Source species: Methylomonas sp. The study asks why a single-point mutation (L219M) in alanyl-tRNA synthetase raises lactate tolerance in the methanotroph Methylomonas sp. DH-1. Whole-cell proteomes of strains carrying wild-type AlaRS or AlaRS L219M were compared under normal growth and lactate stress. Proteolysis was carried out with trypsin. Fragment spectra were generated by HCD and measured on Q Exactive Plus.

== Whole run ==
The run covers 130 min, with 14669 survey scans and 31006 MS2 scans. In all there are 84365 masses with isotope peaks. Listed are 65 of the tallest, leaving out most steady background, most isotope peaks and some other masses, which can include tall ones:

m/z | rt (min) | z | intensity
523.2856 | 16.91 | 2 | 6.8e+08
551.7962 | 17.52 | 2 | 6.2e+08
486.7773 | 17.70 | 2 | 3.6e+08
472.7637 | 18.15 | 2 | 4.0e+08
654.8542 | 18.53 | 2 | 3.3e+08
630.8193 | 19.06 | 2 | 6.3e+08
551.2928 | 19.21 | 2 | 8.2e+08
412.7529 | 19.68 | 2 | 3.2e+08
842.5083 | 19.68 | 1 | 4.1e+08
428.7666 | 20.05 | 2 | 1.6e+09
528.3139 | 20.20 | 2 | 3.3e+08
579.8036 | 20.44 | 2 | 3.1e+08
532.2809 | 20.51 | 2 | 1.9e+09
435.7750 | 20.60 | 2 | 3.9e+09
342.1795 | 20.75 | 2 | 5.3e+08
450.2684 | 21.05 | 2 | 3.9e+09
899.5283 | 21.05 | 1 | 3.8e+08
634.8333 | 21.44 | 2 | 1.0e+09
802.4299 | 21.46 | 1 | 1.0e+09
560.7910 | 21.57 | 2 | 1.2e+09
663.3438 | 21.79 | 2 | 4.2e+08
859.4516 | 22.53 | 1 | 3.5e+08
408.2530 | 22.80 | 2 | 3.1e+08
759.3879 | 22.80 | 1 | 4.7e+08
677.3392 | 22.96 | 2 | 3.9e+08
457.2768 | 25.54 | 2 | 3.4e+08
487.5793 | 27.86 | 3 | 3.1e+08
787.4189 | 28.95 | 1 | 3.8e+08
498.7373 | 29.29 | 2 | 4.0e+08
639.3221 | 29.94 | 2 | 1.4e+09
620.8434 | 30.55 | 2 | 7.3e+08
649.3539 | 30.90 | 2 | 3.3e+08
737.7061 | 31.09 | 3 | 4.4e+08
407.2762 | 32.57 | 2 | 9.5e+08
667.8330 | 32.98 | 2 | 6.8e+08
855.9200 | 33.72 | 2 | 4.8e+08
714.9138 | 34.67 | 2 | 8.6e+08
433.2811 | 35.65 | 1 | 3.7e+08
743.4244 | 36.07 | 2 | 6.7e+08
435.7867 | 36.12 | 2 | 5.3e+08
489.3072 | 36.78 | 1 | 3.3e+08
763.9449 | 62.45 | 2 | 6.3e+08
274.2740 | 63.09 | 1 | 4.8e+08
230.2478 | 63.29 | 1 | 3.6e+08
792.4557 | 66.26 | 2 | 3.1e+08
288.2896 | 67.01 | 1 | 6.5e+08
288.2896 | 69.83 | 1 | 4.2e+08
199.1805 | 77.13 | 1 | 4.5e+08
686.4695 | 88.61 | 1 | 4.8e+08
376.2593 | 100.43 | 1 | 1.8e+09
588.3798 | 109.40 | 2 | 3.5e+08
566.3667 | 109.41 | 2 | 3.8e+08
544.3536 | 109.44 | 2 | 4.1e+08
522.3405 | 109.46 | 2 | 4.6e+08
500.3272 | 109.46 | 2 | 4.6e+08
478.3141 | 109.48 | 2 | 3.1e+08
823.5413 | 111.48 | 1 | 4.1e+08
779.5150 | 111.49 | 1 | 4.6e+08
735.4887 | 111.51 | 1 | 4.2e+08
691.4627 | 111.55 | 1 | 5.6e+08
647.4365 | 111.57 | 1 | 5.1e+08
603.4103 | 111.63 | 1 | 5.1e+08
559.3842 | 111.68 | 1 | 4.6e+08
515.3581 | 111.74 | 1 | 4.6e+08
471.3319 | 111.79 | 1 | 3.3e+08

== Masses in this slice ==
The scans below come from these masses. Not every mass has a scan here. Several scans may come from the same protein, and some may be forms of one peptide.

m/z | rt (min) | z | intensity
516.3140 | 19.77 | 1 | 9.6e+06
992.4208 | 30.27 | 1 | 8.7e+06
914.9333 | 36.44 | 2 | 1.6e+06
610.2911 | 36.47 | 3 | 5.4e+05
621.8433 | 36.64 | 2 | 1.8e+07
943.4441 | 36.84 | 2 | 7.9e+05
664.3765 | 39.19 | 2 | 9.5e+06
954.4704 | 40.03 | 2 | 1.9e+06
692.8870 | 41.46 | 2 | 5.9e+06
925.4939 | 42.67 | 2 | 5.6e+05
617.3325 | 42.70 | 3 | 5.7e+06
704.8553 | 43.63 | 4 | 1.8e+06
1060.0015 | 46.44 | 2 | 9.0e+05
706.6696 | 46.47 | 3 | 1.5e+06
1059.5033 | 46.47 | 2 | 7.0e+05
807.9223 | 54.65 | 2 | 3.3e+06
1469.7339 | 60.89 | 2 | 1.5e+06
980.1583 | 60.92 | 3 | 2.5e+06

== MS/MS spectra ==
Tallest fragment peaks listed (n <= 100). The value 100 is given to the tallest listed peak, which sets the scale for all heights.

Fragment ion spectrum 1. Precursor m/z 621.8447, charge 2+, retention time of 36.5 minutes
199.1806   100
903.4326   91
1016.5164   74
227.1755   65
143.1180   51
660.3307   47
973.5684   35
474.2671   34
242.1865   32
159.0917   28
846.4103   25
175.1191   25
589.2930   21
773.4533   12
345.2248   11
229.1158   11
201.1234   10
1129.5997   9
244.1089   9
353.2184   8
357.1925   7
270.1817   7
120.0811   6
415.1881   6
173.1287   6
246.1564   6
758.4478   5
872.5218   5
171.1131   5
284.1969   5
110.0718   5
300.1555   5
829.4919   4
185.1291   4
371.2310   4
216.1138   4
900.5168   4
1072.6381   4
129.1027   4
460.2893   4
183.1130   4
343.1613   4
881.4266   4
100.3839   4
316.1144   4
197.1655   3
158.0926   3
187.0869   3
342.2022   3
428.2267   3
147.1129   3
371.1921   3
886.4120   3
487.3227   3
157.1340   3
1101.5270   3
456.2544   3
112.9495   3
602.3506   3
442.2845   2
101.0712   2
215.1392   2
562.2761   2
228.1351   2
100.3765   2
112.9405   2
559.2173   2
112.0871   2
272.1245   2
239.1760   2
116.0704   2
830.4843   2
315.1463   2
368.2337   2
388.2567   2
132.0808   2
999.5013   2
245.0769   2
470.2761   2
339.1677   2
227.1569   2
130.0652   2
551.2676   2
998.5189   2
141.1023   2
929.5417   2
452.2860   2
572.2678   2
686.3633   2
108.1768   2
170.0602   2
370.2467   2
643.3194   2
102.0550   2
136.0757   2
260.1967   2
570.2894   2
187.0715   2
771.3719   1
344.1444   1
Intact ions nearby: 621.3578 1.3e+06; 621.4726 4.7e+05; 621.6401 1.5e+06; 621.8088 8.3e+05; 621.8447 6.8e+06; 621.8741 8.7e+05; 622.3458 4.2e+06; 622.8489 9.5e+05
Best match: ILLGWADEVAR 99%
Source protein: Pyruvate, phosphate dikinase (A1356_02005, A0A291IK81, Methylomonas koyamae)
Fragment assignments:
m/z 102.0550: Imm-E
m/z 112.0871: Imm-R-17
m/z 143.1180: internal LG-28
m/z 158.0926: y(1)-17
m/z 159.0917: Imm-W
m/z 171.1131: internal LG
m/z 175.1191: y(1)
m/z 187.0715: internal AD
m/z 199.1806: a(2)
m/z 216.1138: internal GW-28
m/z 227.1755: b(2)
m/z 244.1089: internal GW
m/z 245.0769: internal DE
m/z 246.1564: y(2)
m/z 284.1969: internal LLG
m/z 300.1555: internal EVA
m/z 315.1463: internal GWA
m/z 316.1144: internal ADE
m/z 344.1444: internal DEV
m/z 345.2248: y(3)
m/z 357.1925: internal LGW
m/z 428.2267: internal LGWA
m/z 456.2544: y(4)-18
m/z 470.2761: internal LLGW
m/z 474.2671: y(4)
m/z 572.2678: y(5)-17
m/z 589.2930: y(5)
m/z 660.3307: y(6)
m/z 846.4103: y(7)
m/z 886.4120: y(8)-17
m/z 903.4326: y(8)
m/z 1016.5164: y(9)
m/z 1129.5997: y(10)

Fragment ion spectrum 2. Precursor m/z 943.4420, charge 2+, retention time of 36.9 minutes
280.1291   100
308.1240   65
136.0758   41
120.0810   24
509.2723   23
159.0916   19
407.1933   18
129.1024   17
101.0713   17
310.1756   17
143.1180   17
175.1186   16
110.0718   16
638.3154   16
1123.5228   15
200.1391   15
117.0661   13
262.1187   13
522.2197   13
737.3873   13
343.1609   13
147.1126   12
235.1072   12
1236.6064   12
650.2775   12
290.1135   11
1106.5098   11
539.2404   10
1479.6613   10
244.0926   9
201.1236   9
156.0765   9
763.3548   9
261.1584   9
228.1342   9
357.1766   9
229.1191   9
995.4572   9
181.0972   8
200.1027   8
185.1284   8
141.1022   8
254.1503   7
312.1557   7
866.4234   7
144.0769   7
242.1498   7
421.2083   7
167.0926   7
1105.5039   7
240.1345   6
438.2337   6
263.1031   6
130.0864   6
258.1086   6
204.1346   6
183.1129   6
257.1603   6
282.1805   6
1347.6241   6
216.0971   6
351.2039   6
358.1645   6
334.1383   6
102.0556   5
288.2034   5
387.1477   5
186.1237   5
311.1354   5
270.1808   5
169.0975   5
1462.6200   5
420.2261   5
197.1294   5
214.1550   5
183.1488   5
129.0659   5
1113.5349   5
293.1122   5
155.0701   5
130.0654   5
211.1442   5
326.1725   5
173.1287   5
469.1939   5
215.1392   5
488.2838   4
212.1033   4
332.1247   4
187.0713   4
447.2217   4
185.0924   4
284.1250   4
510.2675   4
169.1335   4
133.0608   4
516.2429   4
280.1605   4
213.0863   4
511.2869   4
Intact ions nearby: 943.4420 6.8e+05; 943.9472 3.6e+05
Best match: (cam)-SYVDQIQEEVEAQYK 75%
Source protein: Pyruvate, phosphate dikinase (A1356_02005, A0A291IK81, Methylomonas koyamae), if the peptide is right
Fragment assignments:
m/z 101.0713: Imm-Q
m/z 102.0556: Imm-E
m/z 117.0661: a(1)
m/z 129.1024: y(1)-18
m/z 130.0864: y(1)-17
m/z 136.0758: Imm-Y
m/z 147.1126: y(1)
m/z 200.1027: internal AQ
m/z 201.1236: internal EV-28
m/z 214.1550: internal QI-28
m/z 216.0971: internal DQ-28
m/z 229.1191: internal EV
m/z 242.1498: internal QI
m/z 244.0926: internal DQ
m/z 258.1086: internal QE
m/z 280.1291: a(2)
m/z 290.1135: b(2)-18
m/z 308.1240: b(2)
m/z 310.1756: y(2)
m/z 343.1609: internal VDQ
m/z 357.1766: internal DQI
m/z 387.1477: internal QEE
m/z 407.1933: b(3)
m/z 420.2261: y(3)-18
m/z 421.2083: y(3)-17
m/z 438.2337: y(3)
m/z 509.2723: y(4)
m/z 522.2197: b(4)
m/z 638.3154: y(5)
m/z 650.2775: b(5)
m/z 737.3873: y(6)
m/z 763.3548: b(6)
m/z 866.4234: y(7)
m/z 995.4572: y(8)
m/z 1105.5039: y(9)-18
m/z 1106.5098: y(9)-17
m/z 1123.5228: y(9)
m/z 1236.6064: y(10)

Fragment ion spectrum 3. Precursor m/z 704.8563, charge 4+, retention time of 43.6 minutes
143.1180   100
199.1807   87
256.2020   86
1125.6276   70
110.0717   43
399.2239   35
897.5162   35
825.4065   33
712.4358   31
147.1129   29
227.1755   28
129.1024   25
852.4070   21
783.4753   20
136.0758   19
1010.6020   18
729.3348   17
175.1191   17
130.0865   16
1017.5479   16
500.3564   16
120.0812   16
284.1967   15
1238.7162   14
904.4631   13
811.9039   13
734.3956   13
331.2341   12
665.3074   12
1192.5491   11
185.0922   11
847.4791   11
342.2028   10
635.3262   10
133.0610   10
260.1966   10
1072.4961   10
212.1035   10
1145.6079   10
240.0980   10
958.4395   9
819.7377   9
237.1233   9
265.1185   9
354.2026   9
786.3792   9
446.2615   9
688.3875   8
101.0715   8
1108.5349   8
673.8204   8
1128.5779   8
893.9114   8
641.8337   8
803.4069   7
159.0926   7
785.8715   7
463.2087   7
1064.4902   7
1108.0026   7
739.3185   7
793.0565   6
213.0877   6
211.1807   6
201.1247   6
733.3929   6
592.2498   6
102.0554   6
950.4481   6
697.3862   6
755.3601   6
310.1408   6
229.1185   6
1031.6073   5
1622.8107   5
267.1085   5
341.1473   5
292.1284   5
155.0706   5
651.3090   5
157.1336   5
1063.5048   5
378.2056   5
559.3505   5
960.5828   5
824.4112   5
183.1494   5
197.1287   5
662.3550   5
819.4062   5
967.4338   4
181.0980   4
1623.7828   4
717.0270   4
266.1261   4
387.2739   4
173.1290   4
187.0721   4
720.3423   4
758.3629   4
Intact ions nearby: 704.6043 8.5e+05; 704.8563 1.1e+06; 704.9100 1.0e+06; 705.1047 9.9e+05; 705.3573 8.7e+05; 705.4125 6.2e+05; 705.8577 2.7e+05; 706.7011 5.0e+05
Best match: LLDPPMHEFLPNEHQLTDELDALK selected as M+1 99%
Source protein: Pyruvate, phosphate dikinase (A1356_02005, A0A291IK81, Methylomonas koyamae)
Fragment assignments:
m/z 101.0715: Imm-Q
m/z 102.0554: Imm-E
m/z 110.0717: Imm-H
m/z 120.0812: Imm-F
m/z 129.1024: y(1)-18
m/z 130.0865: y(1)-17
m/z 147.1129: y(1)
m/z 199.1807: a(2)
m/z 227.1755: b(2)
m/z 260.1966: y(2)
m/z 310.1408: internal DPP
m/z 331.2341: y(3)
m/z 341.1473: internal PNE
m/z 342.2028: b(3)
m/z 446.2615: y(4)
m/z 559.3505: y(5)
m/z 641.8337: y(11)^2+
m/z 688.3875: y(6)
m/z 717.0270: y(18)^3+
m/z 755.3601: internal PMHEFL
m/z 758.3629: b(13)-18^2+
m/z 793.0565: y(20)^3+
m/z 811.9039: y(14)^2+
m/z 825.4065: y(21)^3+
m/z 904.4631: y(8)
m/z 1017.5479: y(9)
m/z 1128.5779: y(10)-17
m/z 1145.6079: y(10)
m/z 1622.8107: y(14)

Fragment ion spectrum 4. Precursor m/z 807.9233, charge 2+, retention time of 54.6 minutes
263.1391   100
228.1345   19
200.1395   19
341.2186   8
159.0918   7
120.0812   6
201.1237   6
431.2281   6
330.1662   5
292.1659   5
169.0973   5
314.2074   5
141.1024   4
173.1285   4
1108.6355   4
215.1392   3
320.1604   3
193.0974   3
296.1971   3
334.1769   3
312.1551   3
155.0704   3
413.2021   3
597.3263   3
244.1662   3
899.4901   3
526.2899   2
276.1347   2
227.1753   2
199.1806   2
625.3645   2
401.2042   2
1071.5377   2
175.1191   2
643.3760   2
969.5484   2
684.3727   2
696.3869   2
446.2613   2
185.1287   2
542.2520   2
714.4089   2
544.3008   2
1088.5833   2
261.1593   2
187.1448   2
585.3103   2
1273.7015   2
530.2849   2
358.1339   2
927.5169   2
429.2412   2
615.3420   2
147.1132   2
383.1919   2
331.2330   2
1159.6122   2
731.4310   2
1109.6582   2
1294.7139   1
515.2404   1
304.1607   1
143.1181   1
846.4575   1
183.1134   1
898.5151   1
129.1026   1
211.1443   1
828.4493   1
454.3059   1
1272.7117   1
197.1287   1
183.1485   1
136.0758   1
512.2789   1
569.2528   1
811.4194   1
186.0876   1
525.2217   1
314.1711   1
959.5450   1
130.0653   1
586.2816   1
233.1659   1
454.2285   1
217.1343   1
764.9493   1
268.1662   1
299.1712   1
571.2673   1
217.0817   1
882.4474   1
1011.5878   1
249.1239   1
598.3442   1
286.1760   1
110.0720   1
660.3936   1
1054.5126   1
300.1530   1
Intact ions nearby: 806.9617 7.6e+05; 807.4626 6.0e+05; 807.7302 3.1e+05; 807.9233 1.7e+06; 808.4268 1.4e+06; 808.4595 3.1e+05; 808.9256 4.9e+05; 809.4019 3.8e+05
Best match: VTLDTLANAGDLPAPF 99%
Source protein: Pyruvate, phosphate dikinase (A1356_02005, A0A291IK81, Methylomonas koyamae)
Fragment assignments:
m/z 120.0812: Imm-F
m/z 141.1024: internal PA-28
m/z 169.0973: internal PA
m/z 173.1285: a(2)
m/z 183.1134: b(2)-18
m/z 183.1485: internal LP-28
m/z 185.1287: internal LA
m/z 186.0876: internal AN
m/z 187.1448: internal TL-28
m/z 197.1287: internal TL-18
m/z 201.1237: b(2)
m/z 211.1443: internal LP
m/z 215.1392: internal TL
m/z 217.0817: internal DT
m/z 263.1391: y(2)
m/z 268.1662: internal TLA-18
m/z 286.1760: internal TLA
m/z 296.1971: b(3)-18
m/z 299.1712: internal LAN
m/z 312.1551: internal TLD-18
m/z 314.2074: b(3)
m/z 330.1662: internal TLD
m/z 334.1769: y(3)
m/z 383.1919: internal GDLP
m/z 401.2042: internal DTLA
m/z 429.2412: b(4)
m/z 431.2281: y(4)
m/z 512.2789: b(5)-18
m/z 530.2849: b(5)
m/z 625.3645: b(6)-18
m/z 643.3760: b(6)
m/z 696.3869: b(7)-18
m/z 714.4089: b(7)
m/z 811.4194: b(8)-17
m/z 828.4493: b(8)
m/z 882.4474: b(9)-17
m/z 899.4901: b(9)
m/z 1054.5126: b(11)-17
m/z 1071.5377: b(11)

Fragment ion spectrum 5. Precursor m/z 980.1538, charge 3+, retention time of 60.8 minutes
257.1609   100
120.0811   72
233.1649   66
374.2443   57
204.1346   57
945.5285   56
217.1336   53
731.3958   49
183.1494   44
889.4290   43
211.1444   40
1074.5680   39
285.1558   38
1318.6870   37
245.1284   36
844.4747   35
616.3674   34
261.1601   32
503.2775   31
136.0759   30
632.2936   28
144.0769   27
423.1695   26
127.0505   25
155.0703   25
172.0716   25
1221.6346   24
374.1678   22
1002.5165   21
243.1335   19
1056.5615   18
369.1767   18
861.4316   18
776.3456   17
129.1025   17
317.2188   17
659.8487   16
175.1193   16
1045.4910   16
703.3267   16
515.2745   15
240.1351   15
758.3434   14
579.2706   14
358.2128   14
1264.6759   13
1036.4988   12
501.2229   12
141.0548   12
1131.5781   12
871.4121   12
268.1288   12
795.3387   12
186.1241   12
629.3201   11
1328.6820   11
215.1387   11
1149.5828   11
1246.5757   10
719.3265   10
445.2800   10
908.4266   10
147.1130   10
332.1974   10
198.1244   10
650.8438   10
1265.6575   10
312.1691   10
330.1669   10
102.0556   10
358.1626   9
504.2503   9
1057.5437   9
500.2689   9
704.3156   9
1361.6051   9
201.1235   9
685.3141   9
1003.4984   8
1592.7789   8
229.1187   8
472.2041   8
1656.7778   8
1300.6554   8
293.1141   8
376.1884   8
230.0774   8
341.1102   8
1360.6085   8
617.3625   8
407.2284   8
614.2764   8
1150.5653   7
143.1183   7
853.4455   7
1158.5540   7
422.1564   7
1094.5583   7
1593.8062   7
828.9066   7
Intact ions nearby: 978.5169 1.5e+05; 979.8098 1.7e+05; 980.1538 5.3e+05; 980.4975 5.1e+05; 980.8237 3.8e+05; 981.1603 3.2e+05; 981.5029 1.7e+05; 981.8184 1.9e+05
Best match: FLPLYEESGLLEDNPFETLDIEGLGK 99%
Source protein: Pyruvate, phosphate dikinase (A1356_02005, A0A291IK81, Methylomonas koyamae)
Fragment assignments:
m/z 102.0556: Imm-E
m/z 120.0811: Imm-F
m/z 129.1025: y(1)-18
m/z 136.0759: Imm-Y
m/z 147.1130: y(1)
m/z 186.1241: y(2)-18
m/z 204.1346: y(2)
m/z 233.1649: a(2)
m/z 261.1601: b(2)
m/z 317.2188: y(3)
m/z 330.1669: internal TLD
m/z 358.1626: internal LED
m/z 358.2128: b(3)
m/z 374.2443: y(4)
m/z 422.1564: internal YEE
m/z 472.2041: internal LEDN
m/z 503.2775: y(5)
m/z 616.3674: y(6)
m/z 632.2936: internal PLYEE
m/z 650.8438: y(12)-18^2+
m/z 659.8487: y(12)^2+
m/z 703.3267: internal PFETLD
m/z 719.3265: internal PLYEES
m/z 731.3958: y(7)
m/z 844.4747: y(8)
m/z 945.5285: y(9)
m/z 1036.4988: b(9)
m/z 1056.5615: y(10)-18
m/z 1057.5437: y(10)-17
m/z 1074.5680: y(10)
m/z 1131.5781: b(10)-18
m/z 1149.5828: b(10)
m/z 1221.6346: y(11)
m/z 1318.6870: y(12)

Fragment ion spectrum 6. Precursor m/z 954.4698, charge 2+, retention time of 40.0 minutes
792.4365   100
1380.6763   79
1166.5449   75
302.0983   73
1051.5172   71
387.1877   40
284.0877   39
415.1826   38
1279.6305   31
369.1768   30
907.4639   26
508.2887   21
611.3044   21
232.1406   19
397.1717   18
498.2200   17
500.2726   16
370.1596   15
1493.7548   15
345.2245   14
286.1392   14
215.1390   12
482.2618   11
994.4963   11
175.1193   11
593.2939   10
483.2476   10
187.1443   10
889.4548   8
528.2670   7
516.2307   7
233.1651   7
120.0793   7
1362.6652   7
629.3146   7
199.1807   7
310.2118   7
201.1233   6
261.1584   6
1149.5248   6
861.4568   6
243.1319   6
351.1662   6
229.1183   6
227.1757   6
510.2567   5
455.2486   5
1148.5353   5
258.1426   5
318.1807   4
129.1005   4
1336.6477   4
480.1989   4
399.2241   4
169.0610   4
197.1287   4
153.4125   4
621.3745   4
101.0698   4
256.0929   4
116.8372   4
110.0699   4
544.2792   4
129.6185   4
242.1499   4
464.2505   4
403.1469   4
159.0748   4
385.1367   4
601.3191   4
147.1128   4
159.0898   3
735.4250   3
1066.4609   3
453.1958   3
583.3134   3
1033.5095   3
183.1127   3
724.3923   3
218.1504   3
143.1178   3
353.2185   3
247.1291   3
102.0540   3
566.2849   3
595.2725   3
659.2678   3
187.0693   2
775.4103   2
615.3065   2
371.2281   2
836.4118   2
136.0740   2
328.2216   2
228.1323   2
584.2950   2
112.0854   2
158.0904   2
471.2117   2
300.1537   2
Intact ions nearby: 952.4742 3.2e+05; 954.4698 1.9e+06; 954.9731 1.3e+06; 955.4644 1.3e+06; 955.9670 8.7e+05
Best match: EGDLITIDGSN(deam)GNIYLGR 99%
Source protein: Pyruvate, phosphate dikinase (A1356_02005, A0A291IK81, Methylomonas koyamae)
Fragment assignments:
m/z 102.0540: a(1)
m/z 112.0854: Imm-R-17
m/z 136.0740: Imm-Y
m/z 158.0904: y(1)-17
m/z 159.0748: a(2)
m/z 169.0610: b(2)-18
m/z 175.1193: y(1)
m/z 187.0693: b(2)
m/z 187.1443: internal IT-28
m/z 197.1287: internal IT-18
m/z 199.1807: internal LI-28
m/z 201.1233: internal DL-28
m/z 215.1390: internal IT
m/z 227.1757: internal LI
m/z 228.1323: internal NI
m/z 229.1183: internal DL
m/z 232.1406: y(2)
m/z 284.0877: b(3)-18
m/z 286.1392: internal GDL
m/z 302.0983: b(3)
m/z 310.2118: internal LIT-18
m/z 328.2216: internal LIT
m/z 345.2245: y(3)
m/z 387.1877: a(4)
m/z 397.1717: b(4)-18
m/z 399.2241: internal GDLI
m/z 415.1826: b(4)
m/z 500.2726: a(5)
m/z 508.2887: y(4)
m/z 510.2567: b(5)-18
m/z 528.2670: b(5)
m/z 601.3191: a(6)
m/z 611.3044: b(6)-18
m/z 621.3745: y(5)
m/z 629.3146: b(6)
m/z 724.3923: b(7)-18
m/z 775.4103: y(7)-17
m/z 792.4365: y(7)
m/z 907.4639: y(8)
m/z 994.4963: y(9)
m/z 1033.5095: y(10)-18
m/z 1051.5172: y(10)
m/z 1148.5353: y(11)-18
m/z 1149.5248: y(11)-17
m/z 1166.5449: y(11)
m/z 1279.6305: y(12)
m/z 1362.6652: y(13)-18
m/z 1380.6763: y(13)
m/z 1493.7548: y(14)

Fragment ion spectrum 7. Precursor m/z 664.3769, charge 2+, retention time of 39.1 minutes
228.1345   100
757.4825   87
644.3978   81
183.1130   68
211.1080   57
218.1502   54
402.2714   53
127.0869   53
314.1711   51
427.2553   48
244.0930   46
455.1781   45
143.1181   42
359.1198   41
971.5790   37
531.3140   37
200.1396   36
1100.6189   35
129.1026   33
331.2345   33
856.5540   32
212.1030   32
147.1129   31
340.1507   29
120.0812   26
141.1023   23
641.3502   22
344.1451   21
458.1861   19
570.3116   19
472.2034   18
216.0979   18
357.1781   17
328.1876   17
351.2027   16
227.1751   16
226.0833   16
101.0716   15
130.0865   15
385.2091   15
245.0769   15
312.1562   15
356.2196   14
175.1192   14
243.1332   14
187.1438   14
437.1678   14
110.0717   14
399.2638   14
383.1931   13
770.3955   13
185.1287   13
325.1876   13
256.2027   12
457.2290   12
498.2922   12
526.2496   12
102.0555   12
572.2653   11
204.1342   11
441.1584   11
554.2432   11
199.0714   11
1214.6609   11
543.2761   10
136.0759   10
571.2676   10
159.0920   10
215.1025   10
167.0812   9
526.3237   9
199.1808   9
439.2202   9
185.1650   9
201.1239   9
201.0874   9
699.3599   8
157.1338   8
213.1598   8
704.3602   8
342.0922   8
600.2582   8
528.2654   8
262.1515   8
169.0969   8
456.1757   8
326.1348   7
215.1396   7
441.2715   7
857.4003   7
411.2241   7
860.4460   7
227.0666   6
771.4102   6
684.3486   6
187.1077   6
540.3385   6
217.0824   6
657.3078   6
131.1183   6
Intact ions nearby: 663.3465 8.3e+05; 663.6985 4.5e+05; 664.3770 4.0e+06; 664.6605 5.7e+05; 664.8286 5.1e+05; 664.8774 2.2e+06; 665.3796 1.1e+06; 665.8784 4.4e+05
Best match: LNEDVILEAIAK 99%
Source protein: Pyruvate, phosphate dikinase (A1356_02005, A0A291IK81, Methylomonas koyamae)
Fragment assignments:
m/z 102.0555: Imm-E
m/z 129.1026: y(1)-18
m/z 130.0865: y(1)-17
m/z 147.1129: y(1)
m/z 157.1338: internal AI-28
m/z 185.1287: internal AI
m/z 185.1650: internal VI-28
m/z 187.1077: internal DV-28
m/z 199.1808: internal IL-28
m/z 200.1396: a(2)
m/z 201.0874: internal EA
m/z 201.1239: y(2)-17
m/z 211.1080: b(2)-17
m/z 213.1598: internal VI
m/z 215.1025: internal DV
m/z 215.1396: internal LE-28
m/z 216.0979: internal NE-28
m/z 217.0824: internal ED-28
m/z 218.1502: y(2)
m/z 226.0833: internal NE-18
m/z 227.0666: internal ED-18
m/z 227.1751: internal IL
m/z 228.1345: b(2)
m/z 243.1332: internal LE
m/z 244.0930: internal NE
m/z 245.0769: internal ED
m/z 314.1711: internal LEA
m/z 326.1348: internal EDV-18
m/z 328.1876: internal DVI
m/z 331.2345: y(3)
m/z 340.1507: b(3)-17
m/z 344.1451: internal EDV
m/z 356.2196: internal ILE
m/z 357.1781: b(3)
m/z 359.1198: internal NED
m/z 385.2091: internal EAIA
m/z 402.2714: y(4)
m/z 427.2553: internal ILEA
m/z 441.2715: internal DVIL
m/z 455.1781: b(4)-17
m/z 457.2290: internal EDVI
m/z 458.1861: internal NEDV
m/z 472.2034: b(4)
m/z 531.3140: y(5)
m/z 543.2761: a(5)
m/z 554.2432: b(5)-17
m/z 571.2676: b(5)
m/z 644.3978: y(6)
m/z 757.4825: y(7)
m/z 856.5540: y(8)
m/z 971.5790: y(9)
m/z 1100.6189: y(10)
m/z 1214.6609: y(11)

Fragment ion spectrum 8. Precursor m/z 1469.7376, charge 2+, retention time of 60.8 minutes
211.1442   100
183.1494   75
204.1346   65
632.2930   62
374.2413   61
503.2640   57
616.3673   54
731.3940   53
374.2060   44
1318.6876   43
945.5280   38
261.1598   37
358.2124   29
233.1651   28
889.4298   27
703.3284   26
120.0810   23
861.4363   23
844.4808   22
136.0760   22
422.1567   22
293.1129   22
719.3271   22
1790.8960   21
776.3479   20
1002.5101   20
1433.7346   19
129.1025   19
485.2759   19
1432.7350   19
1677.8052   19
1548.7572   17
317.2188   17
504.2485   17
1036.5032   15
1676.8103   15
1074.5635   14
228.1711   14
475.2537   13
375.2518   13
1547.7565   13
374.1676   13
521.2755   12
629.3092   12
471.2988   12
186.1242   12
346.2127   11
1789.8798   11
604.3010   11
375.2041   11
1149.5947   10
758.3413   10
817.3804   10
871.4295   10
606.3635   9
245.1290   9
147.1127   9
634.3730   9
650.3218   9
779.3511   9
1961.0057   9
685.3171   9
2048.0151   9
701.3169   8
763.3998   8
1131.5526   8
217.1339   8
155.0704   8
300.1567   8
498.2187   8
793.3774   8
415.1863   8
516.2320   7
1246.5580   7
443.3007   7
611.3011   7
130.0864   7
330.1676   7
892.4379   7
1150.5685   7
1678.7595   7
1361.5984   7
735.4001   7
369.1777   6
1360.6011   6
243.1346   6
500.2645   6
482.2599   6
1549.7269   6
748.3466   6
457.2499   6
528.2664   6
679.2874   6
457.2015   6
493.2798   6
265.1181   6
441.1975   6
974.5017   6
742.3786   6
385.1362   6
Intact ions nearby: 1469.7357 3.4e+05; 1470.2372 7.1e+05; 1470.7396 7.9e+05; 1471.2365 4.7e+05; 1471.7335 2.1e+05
Same neutral mass as scan 5, at another charge and at about the same time. Shared peaks include scan 5's y(3), y(4), y(6), y(7), y(8), y(9), y(10) and y(12).
Best match: FLPLYEESGLLEDNPFETLDIEGLGK 99%
Source protein: Pyruvate, phosphate dikinase (A1356_02005, A0A291IK81, Methylomonas koyamae)
Fragment assignments:
m/z 120.0810: Imm-F
m/z 129.1025: y(1)-18
m/z 130.0864: y(1)-17
m/z 136.0760: Imm-Y
m/z 147.1127: y(1)
m/z 186.1242: y(2)-18
m/z 204.1346: y(2)
m/z 233.1651: a(2)
m/z 261.1598: b(2)
m/z 300.1567: internal IEG
m/z 317.2188: y(3)
m/z 330.1676: internal TLD
m/z 358.2124: b(3)
m/z 374.2060: internal PLY
m/z 374.2413: y(4)
m/z 415.1863: internal DIEG
m/z 422.1567: internal YEE
m/z 443.3007: a(4)
m/z 471.2988: b(4)
m/z 485.2759: y(5)-18
m/z 616.3673: y(6)
m/z 632.2930: internal PLYEE
m/z 703.3284: internal PFETLD
m/z 719.3271: internal PLYEES
m/z 731.3940: y(7)
m/z 763.3998: b(6)
m/z 844.4808: y(8)
m/z 892.4379: b(7)
m/z 945.5280: y(9)
m/z 1036.5032: b(9)
m/z 1074.5635: y(10)
m/z 1149.5947: b(10)
m/z 1318.6876: y(12)
m/z 1432.7350: y(13)
m/z 1433.7346: y(13) iso1
m/z 1547.7565: y(14)
m/z 1548.7572: y(14) iso1
m/z 1676.8103: y(15)
m/z 1677.8052: y(15) iso1
m/z 1789.8798: y(16)
m/z 1790.8960: y(16) iso1

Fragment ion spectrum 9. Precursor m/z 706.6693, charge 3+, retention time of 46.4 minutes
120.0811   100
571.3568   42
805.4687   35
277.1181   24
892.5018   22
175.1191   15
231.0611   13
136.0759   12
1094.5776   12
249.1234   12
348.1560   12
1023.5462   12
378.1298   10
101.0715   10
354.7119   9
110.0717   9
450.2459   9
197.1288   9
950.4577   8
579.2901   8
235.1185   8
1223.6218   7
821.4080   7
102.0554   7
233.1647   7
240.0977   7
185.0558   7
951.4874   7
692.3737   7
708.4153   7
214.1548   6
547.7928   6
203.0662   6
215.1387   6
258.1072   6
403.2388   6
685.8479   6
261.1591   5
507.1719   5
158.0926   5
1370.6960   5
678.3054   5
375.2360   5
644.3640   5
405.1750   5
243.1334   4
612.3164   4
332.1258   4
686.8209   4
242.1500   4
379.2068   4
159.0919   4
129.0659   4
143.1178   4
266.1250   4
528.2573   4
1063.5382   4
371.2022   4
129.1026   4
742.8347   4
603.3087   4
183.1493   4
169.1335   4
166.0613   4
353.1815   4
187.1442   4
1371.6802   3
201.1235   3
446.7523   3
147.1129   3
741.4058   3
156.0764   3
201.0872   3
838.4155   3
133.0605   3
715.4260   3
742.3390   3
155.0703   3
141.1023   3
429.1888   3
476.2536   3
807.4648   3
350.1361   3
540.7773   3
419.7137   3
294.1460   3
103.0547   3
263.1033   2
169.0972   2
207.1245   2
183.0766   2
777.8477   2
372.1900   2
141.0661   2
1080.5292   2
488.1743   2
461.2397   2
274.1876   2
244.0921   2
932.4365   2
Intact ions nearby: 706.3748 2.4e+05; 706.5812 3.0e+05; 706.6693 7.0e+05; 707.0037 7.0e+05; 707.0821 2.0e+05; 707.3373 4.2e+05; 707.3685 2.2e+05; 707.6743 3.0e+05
Best match: DDFEQLFEAMSPHPVTVR 99%
Source protein: Pyruvate, phosphate dikinase (A1356_02005, A0A291IK81, Methylomonas koyamae)
Fragment assignments:
m/z 101.0715: Imm-Q
m/z 102.0554: Imm-E
m/z 110.0717: Imm-H
m/z 120.0811: Imm-F
m/z 158.0926: y(1)-17
m/z 169.1335: internal PV-28
m/z 175.1191: y(1)
m/z 183.0766: internal EA-18
m/z 197.1288: internal PV
m/z 201.0872: internal EA
m/z 201.1235: internal VT
m/z 203.0662: a(2)
m/z 207.1245: internal PH-28
m/z 214.1548: internal QL-28
m/z 231.0611: b(2)
m/z 233.1647: internal LF-28
m/z 235.1185: internal PH
m/z 240.0977: internal EQ-18
m/z 242.1500: internal QL
m/z 249.1234: internal FE-28
m/z 258.1072: internal EQ
m/z 261.1591: internal LF
m/z 263.1033: internal DF
m/z 274.1876: y(2)
m/z 277.1181: internal FE
m/z 332.1258: internal EAM
m/z 348.1560: internal FEA
m/z 350.1361: a(3)
m/z 354.7119: y(6)^2+
m/z 375.2360: y(3)
m/z 378.1298: b(3)
m/z 403.2388: y(7)^2+
m/z 405.1750: internal FEQ
m/z 446.7523: y(8)^2+
m/z 461.2397: internal LFEA
m/z 507.1719: b(4)
m/z 547.7928: y(10)^2+
m/z 571.3568: y(5)
m/z 603.3087: y(11)-18^2+
m/z 612.3164: y(11)^2+
m/z 685.8479: y(12)^2+
m/z 708.4153: y(6)
m/z 805.4687: y(7)
m/z 892.5018: y(8)
m/z 1023.5462: y(9)
m/z 1094.5776: y(10)
m/z 1223.6218: y(11)
m/z 1370.6960: y(12)

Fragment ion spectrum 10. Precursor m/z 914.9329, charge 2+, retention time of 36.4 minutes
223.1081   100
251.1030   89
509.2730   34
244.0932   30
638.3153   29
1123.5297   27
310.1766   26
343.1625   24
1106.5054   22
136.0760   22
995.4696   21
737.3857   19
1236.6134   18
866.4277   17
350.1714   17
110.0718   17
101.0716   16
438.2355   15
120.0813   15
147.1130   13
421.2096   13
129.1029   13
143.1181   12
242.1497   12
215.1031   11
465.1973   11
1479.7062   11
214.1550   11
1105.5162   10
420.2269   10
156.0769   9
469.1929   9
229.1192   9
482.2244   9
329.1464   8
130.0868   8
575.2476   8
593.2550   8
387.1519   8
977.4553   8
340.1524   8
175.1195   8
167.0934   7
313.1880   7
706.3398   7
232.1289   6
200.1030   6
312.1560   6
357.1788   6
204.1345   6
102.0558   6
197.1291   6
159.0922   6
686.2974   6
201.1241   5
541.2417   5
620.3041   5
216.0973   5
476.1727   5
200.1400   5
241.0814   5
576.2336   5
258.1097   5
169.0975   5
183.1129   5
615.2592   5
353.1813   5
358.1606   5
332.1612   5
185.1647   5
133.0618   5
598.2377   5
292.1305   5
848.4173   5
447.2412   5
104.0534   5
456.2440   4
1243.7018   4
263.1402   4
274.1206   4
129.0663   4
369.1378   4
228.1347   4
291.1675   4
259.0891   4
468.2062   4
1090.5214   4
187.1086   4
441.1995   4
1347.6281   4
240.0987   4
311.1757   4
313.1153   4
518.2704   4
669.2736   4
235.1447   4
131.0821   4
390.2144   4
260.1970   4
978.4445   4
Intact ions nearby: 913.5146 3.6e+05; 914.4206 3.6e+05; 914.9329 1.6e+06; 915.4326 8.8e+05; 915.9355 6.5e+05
Best match: SYVDQIQEEVEAQYK 99%
Source protein: Pyruvate, phosphate dikinase (A1356_02005, A0A291IK81, Methylomonas koyamae)
Fragment assignments:
m/z 101.0716: Imm-Q
m/z 102.0558: Imm-E
m/z 129.1029: y(1)-18
m/z 130.0868: y(1)-17
m/z 136.0760: Imm-Y
m/z 147.1130: y(1)
m/z 187.1086: internal VD-28
m/z 200.1030: internal AQ
m/z 201.1241: internal EV-28
m/z 214.1550: internal QI-28
m/z 215.1031: internal VD
m/z 216.0973: internal DQ-28
m/z 223.1081: a(2)
m/z 229.1192: internal EV
m/z 235.1447: internal YV-28
m/z 240.0987: internal QE-18
m/z 242.1497: internal QI
m/z 244.0932: internal DQ
m/z 251.1030: b(2)
m/z 258.1097: internal QE
m/z 263.1402: internal YV
m/z 292.1305: internal QY
m/z 310.1766: y(2)
m/z 329.1464: internal EAQ
m/z 332.1612: b(3)-18
m/z 340.1524: internal EEV-18
m/z 343.1625: internal VDQ
m/z 350.1714: b(3)
m/z 357.1788: internal DQI
m/z 358.1606: internal EEV
m/z 369.1378: internal QEE-18
m/z 387.1519: internal QEE
m/z 420.2269: y(3)-18
m/z 421.2096: y(3)-17
m/z 438.2355: y(3)
m/z 456.2440: internal VDQI
m/z 465.1973: b(4)
m/z 509.2730: y(4)
m/z 575.2476: b(5)-18
m/z 576.2336: b(5)-17
m/z 593.2550: b(5)
m/z 620.3041: y(5)-18
m/z 638.3153: y(5)
m/z 706.3398: b(6)
m/z 737.3857: y(6)
m/z 848.4173: y(7)-18
m/z 866.4277: y(7)
m/z 977.4553: y(8)-18
m/z 978.4445: y(8)-17
m/z 995.4696: y(8)
m/z 1105.5162: y(9)-18
m/z 1106.5054: y(9)-17
m/z 1123.5297: y(9)
m/z 1236.6134: y(10)
m/z 1479.7062: y(12)

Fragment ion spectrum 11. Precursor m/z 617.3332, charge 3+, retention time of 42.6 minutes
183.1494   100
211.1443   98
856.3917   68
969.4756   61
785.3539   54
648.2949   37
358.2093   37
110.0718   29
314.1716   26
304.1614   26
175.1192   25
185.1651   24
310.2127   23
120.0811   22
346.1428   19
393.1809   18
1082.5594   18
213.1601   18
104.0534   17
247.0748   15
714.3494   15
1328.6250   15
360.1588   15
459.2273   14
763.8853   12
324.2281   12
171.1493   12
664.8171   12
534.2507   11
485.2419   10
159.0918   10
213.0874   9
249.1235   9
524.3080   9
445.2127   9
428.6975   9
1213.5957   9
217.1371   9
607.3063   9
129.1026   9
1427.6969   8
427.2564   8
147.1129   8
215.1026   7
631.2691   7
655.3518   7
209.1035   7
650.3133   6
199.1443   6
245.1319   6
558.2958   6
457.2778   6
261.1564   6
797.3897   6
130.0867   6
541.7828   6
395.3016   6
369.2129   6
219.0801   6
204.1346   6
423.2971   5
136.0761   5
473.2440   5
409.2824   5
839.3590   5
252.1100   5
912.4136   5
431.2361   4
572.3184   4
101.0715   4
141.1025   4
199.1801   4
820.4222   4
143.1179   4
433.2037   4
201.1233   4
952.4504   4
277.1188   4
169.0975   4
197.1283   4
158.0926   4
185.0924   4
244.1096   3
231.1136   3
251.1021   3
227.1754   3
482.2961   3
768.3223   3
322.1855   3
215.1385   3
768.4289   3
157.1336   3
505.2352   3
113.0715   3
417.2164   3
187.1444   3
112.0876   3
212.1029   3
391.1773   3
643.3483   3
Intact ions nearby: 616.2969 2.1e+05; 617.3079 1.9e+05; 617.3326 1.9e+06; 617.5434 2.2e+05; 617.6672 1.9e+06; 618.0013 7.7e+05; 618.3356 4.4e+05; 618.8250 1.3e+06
Best match: LPLVVDMILAHNTEER 99%
Source protein: Pyruvate, phosphate dikinase (A1356_02005, A0A291IK81, Methylomonas koyamae)
Fragment assignments:
m/z 104.0534: Imm-M
m/z 110.0718: Imm-H
m/z 112.0876: Imm-R-17
m/z 158.0926: y(1)-17
m/z 171.1493: internal VV-28
m/z 175.1192: y(1)
m/z 183.1494: a(2)
m/z 185.1651: internal LV-28
m/z 199.1443: internal VV
m/z 199.1801: internal IL-28
m/z 209.1035: internal AH
m/z 211.1443: b(2)
m/z 213.1601: internal LV
m/z 215.1026: internal VD
m/z 217.1371: internal MI-28
m/z 219.0801: internal DM-28
m/z 227.1754: internal IL
m/z 245.1319: internal MI
m/z 247.0748: internal DM
m/z 252.1100: internal HN
m/z 304.1614: y(2)
m/z 310.2127: internal PLV
m/z 314.1716: internal VVD
m/z 322.1855: internal LAH
m/z 324.2281: b(3)
m/z 346.1428: internal VDM
m/z 360.1588: internal DMI
m/z 393.1809: y(6)^2+
m/z 395.3016: a(4)
m/z 409.2824: internal PLVV
m/z 423.2971: b(4)
m/z 427.2564: internal LVVD
m/z 428.6975: y(7)^2+
m/z 433.2037: y(3)
m/z 445.2127: internal VVDM
m/z 459.2273: internal VDMI
m/z 473.2440: internal DMIL
m/z 485.2419: y(8)^2+
m/z 524.3080: internal PLVVD
m/z 534.2507: y(4)
m/z 541.7828: y(9)^2+
m/z 607.3063: y(10)^2+
m/z 631.2691: y(5)-17
m/z 648.2949: y(5)
m/z 655.3518: internal PLVVDM
m/z 664.8171: y(11)^2+
m/z 714.3494: y(12)^2+
m/z 763.8853: y(13)^2+
m/z 768.3223: y(6)-17
m/z 768.4289: b(7)
m/z 785.3539: y(6)
m/z 820.4222: y(14)^2+
m/z 839.3590: y(7)-17
m/z 856.3917: y(7)
m/z 952.4504: y(8)-17
m/z 969.4756: y(8)
m/z 1082.5594: y(9)
m/z 1213.5957: y(10)
m/z 1328.6250: y(11)
m/z 1427.6969: y(12)

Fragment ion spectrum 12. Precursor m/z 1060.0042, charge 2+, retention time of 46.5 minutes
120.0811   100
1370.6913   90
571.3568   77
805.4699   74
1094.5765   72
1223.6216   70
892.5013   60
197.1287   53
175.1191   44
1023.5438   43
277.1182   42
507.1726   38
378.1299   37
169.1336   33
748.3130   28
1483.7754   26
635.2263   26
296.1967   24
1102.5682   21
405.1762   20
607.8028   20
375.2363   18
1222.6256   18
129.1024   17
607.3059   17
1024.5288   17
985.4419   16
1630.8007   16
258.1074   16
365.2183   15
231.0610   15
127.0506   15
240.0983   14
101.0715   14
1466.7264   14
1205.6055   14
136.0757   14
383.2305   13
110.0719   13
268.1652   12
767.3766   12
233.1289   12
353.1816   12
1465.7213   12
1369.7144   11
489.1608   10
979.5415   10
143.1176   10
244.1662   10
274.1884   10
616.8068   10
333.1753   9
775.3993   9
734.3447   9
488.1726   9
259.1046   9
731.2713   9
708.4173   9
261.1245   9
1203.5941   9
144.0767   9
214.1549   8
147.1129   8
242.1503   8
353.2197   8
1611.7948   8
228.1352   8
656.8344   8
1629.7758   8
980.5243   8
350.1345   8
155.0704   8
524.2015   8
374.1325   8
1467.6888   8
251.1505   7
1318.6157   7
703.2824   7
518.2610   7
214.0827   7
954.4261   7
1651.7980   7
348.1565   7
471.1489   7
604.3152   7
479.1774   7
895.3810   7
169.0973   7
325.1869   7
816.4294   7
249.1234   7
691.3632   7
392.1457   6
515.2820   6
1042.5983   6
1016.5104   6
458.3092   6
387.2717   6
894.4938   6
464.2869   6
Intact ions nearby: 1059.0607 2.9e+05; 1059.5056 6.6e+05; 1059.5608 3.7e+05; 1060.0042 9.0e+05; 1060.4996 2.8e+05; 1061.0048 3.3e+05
Best match: DDFEQLFEAMSPHPVTVR selected as M+1 99%
Source protein: Pyruvate, phosphate dikinase (A1356_02005, A0A291IK81, Methylomonas koyamae)
Fragment assignments:
m/z 101.0715: Imm-Q
m/z 110.0719: Imm-H
m/z 120.0811: Imm-F
m/z 169.1336: internal PV-28
m/z 175.1191: y(1)
m/z 197.1287: internal PV
m/z 214.1549: internal QL-28
m/z 231.0610: b(2)
m/z 240.0983: internal EQ-18
m/z 242.1503: internal QL
m/z 249.1234: internal FE-28
m/z 258.1074: internal EQ
m/z 274.1884: y(2)
m/z 277.1182: internal FE
m/z 348.1565: internal FEA
m/z 350.1345: a(3)
m/z 374.1325: internal DFE-18
m/z 375.2363: y(3)
m/z 378.1299: b(3)
m/z 392.1457: internal DFE
m/z 405.1762: internal FEQ
m/z 479.1774: a(4)
m/z 489.1608: b(4)-18
m/z 507.1726: b(4)
m/z 518.2610: internal FEQL
m/z 571.3568: y(5)
m/z 635.2263: b(5)
m/z 708.4173: y(6)
m/z 748.3130: b(6)
m/z 805.4699: y(7)
m/z 892.5013: y(8)
m/z 895.3810: b(7)
m/z 1023.5438: y(9)
m/z 1094.5765: y(10)
m/z 1205.6055: y(11)-18
m/z 1223.6216: y(11)
m/z 1370.6913: y(12)
m/z 1483.7754: y(13)

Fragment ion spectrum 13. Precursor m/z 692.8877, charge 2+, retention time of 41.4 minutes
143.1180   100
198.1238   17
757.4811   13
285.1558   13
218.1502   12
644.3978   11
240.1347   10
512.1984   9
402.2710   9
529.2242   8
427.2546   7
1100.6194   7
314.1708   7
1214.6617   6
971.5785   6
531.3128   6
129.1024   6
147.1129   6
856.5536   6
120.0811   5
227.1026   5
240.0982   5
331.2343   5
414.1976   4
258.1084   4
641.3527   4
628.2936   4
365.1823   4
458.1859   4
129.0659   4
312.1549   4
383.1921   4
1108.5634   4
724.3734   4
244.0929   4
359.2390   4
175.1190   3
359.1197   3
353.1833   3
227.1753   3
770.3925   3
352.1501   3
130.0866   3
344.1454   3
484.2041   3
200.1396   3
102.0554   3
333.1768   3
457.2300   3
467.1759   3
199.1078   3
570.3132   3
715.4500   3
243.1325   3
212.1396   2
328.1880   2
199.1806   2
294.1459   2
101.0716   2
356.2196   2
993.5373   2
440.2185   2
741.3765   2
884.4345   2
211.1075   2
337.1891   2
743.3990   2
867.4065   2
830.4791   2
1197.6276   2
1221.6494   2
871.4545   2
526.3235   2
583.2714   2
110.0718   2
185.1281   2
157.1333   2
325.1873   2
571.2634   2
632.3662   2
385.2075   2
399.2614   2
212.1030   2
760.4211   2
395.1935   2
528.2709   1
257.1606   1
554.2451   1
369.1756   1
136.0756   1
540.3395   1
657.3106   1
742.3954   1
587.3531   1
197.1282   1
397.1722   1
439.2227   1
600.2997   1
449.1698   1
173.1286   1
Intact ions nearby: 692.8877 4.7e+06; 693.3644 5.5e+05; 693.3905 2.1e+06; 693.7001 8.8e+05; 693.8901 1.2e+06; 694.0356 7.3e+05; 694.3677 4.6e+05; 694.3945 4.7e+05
Against scan 7, the neutral mass is about 57.02 Da heavier. Recurring here: that scan's y(4), y(5), y(6), y(7), y(8), y(9), y(10) and y(11). Moved by the same mass: that scan's b(2) to 285.1558, b(3) to 414.1976, b(4) to 529.2242, b(5) to 628.2936.
Best match: (cam)-LNEDVILEAIAK 85%
Source protein: Pyruvate, phosphate dikinase (A1356_02005, A0A291IK81, Methylomonas koyamae)
Fragment assignments:
m/z 102.0554: Imm-E
m/z 129.1024: y(1)-18
m/z 130.0866: y(1)-17
m/z 143.1180: a(1)
m/z 147.1129: y(1)
m/z 157.1333: internal AI-28
m/z 185.1281: internal AI
m/z 199.1806: internal IL-28
m/z 200.1396: y(2)-18
m/z 218.1502: y(2)
m/z 227.1753: internal IL
m/z 243.1325: internal LE
m/z 244.0929: internal NE
m/z 257.1606: a(2)
m/z 285.1558: b(2)
m/z 314.1708: internal LEA
m/z 328.1880: internal DVI
m/z 331.2343: y(3)
m/z 344.1454: internal EDV
m/z 356.2196: internal ILE
m/z 359.1197: internal NED
m/z 385.2075: internal EAIA
m/z 397.1722: b(3)-17
m/z 402.2710: y(4)
m/z 414.1976: b(3)
m/z 427.2546: internal ILEA
m/z 457.2300: internal EDVI
m/z 458.1859: internal NEDV
m/z 512.1984: b(4)-17
m/z 529.2242: b(4)
m/z 531.3128: y(5)
m/z 600.2997: a(5)
m/z 628.2936: b(5)
m/z 644.3978: y(6)
m/z 741.3765: b(6)
m/z 757.4811: y(7)
m/z 856.5536: y(8)
m/z 971.5785: y(9)
m/z 1100.6194: y(10)
m/z 1197.6276: y(11)-17
m/z 1214.6617: y(11)

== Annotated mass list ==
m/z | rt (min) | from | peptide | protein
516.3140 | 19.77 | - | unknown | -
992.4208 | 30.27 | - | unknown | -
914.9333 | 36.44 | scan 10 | SYVDQIQEEVEAQYK | Pyruvate, phosphate dikinase (A0A291IK81)
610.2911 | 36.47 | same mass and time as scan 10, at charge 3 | SYVDQIQEEVEAQYK | Pyruvate, phosphate dikinase (A0A291IK81)
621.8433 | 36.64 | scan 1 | ILLGWADEVAR | Pyruvate, phosphate dikinase (A0A291IK81)
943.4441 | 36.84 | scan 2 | (cam)-SYVDQIQEEVEAQYK (uncertain) | Pyruvate, phosphate dikinase (A0A291IK81), if the peptide is right
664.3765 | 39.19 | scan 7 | LNEDVILEAIAK | Pyruvate, phosphate dikinase (A0A291IK81)
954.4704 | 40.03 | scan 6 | EGDLITIDGSN(deam)GNIYLGR | Pyruvate, phosphate dikinase (A0A291IK81)
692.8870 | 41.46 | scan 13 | (cam)-LNEDVILEAIAK | Pyruvate, phosphate dikinase (A0A291IK81)
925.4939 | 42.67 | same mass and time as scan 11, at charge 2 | LPLVVDMILAHNTEER | Pyruvate, phosphate dikinase (A0A291IK81)
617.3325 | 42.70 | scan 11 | LPLVVDMILAHNTEER | Pyruvate, phosphate dikinase (A0A291IK81)
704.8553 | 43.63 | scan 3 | LLDPPMHEFLPNEHQLTDELDALK selected as M+1 | Pyruvate, phosphate dikinase (A0A291IK81)
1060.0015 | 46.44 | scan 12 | DDFEQLFEAMSPHPVTVR selected as M+1 | Pyruvate, phosphate dikinase (A0A291IK81)
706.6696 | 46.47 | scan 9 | DDFEQLFEAMSPHPVTVR | Pyruvate, phosphate dikinase (A0A291IK81)
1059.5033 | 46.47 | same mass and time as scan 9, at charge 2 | DDFEQLFEAMSPHPVTVR | Pyruvate, phosphate dikinase (A0A291IK81)
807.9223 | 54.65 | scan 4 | VTLDTLANAGDLPAPF | Pyruvate, phosphate dikinase (A0A291IK81)
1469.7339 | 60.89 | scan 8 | FLPLYEESGLLEDNPFETLDIEGLGK | Pyruvate, phosphate dikinase (A0A291IK81)
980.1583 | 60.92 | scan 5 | FLPLYEESGLLEDNPFETLDIEGLGK | Pyruvate, phosphate dikinase (A0A291IK81)

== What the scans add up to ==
- Scans 1, 3, 4, 5, 6, 7, 8, 9, 10, 11, 12 and 13: 9 peptides of Pyruvate, phosphate dikinase (A1356_02005, A0A291IK81, Methylomonas koyamae). These scans cover residues 491-508, 522-532, 571-586, 599-640, 651-666, 669-680, 754-768 and 821-846 of its 913 residues. Scan 2 may belong here too.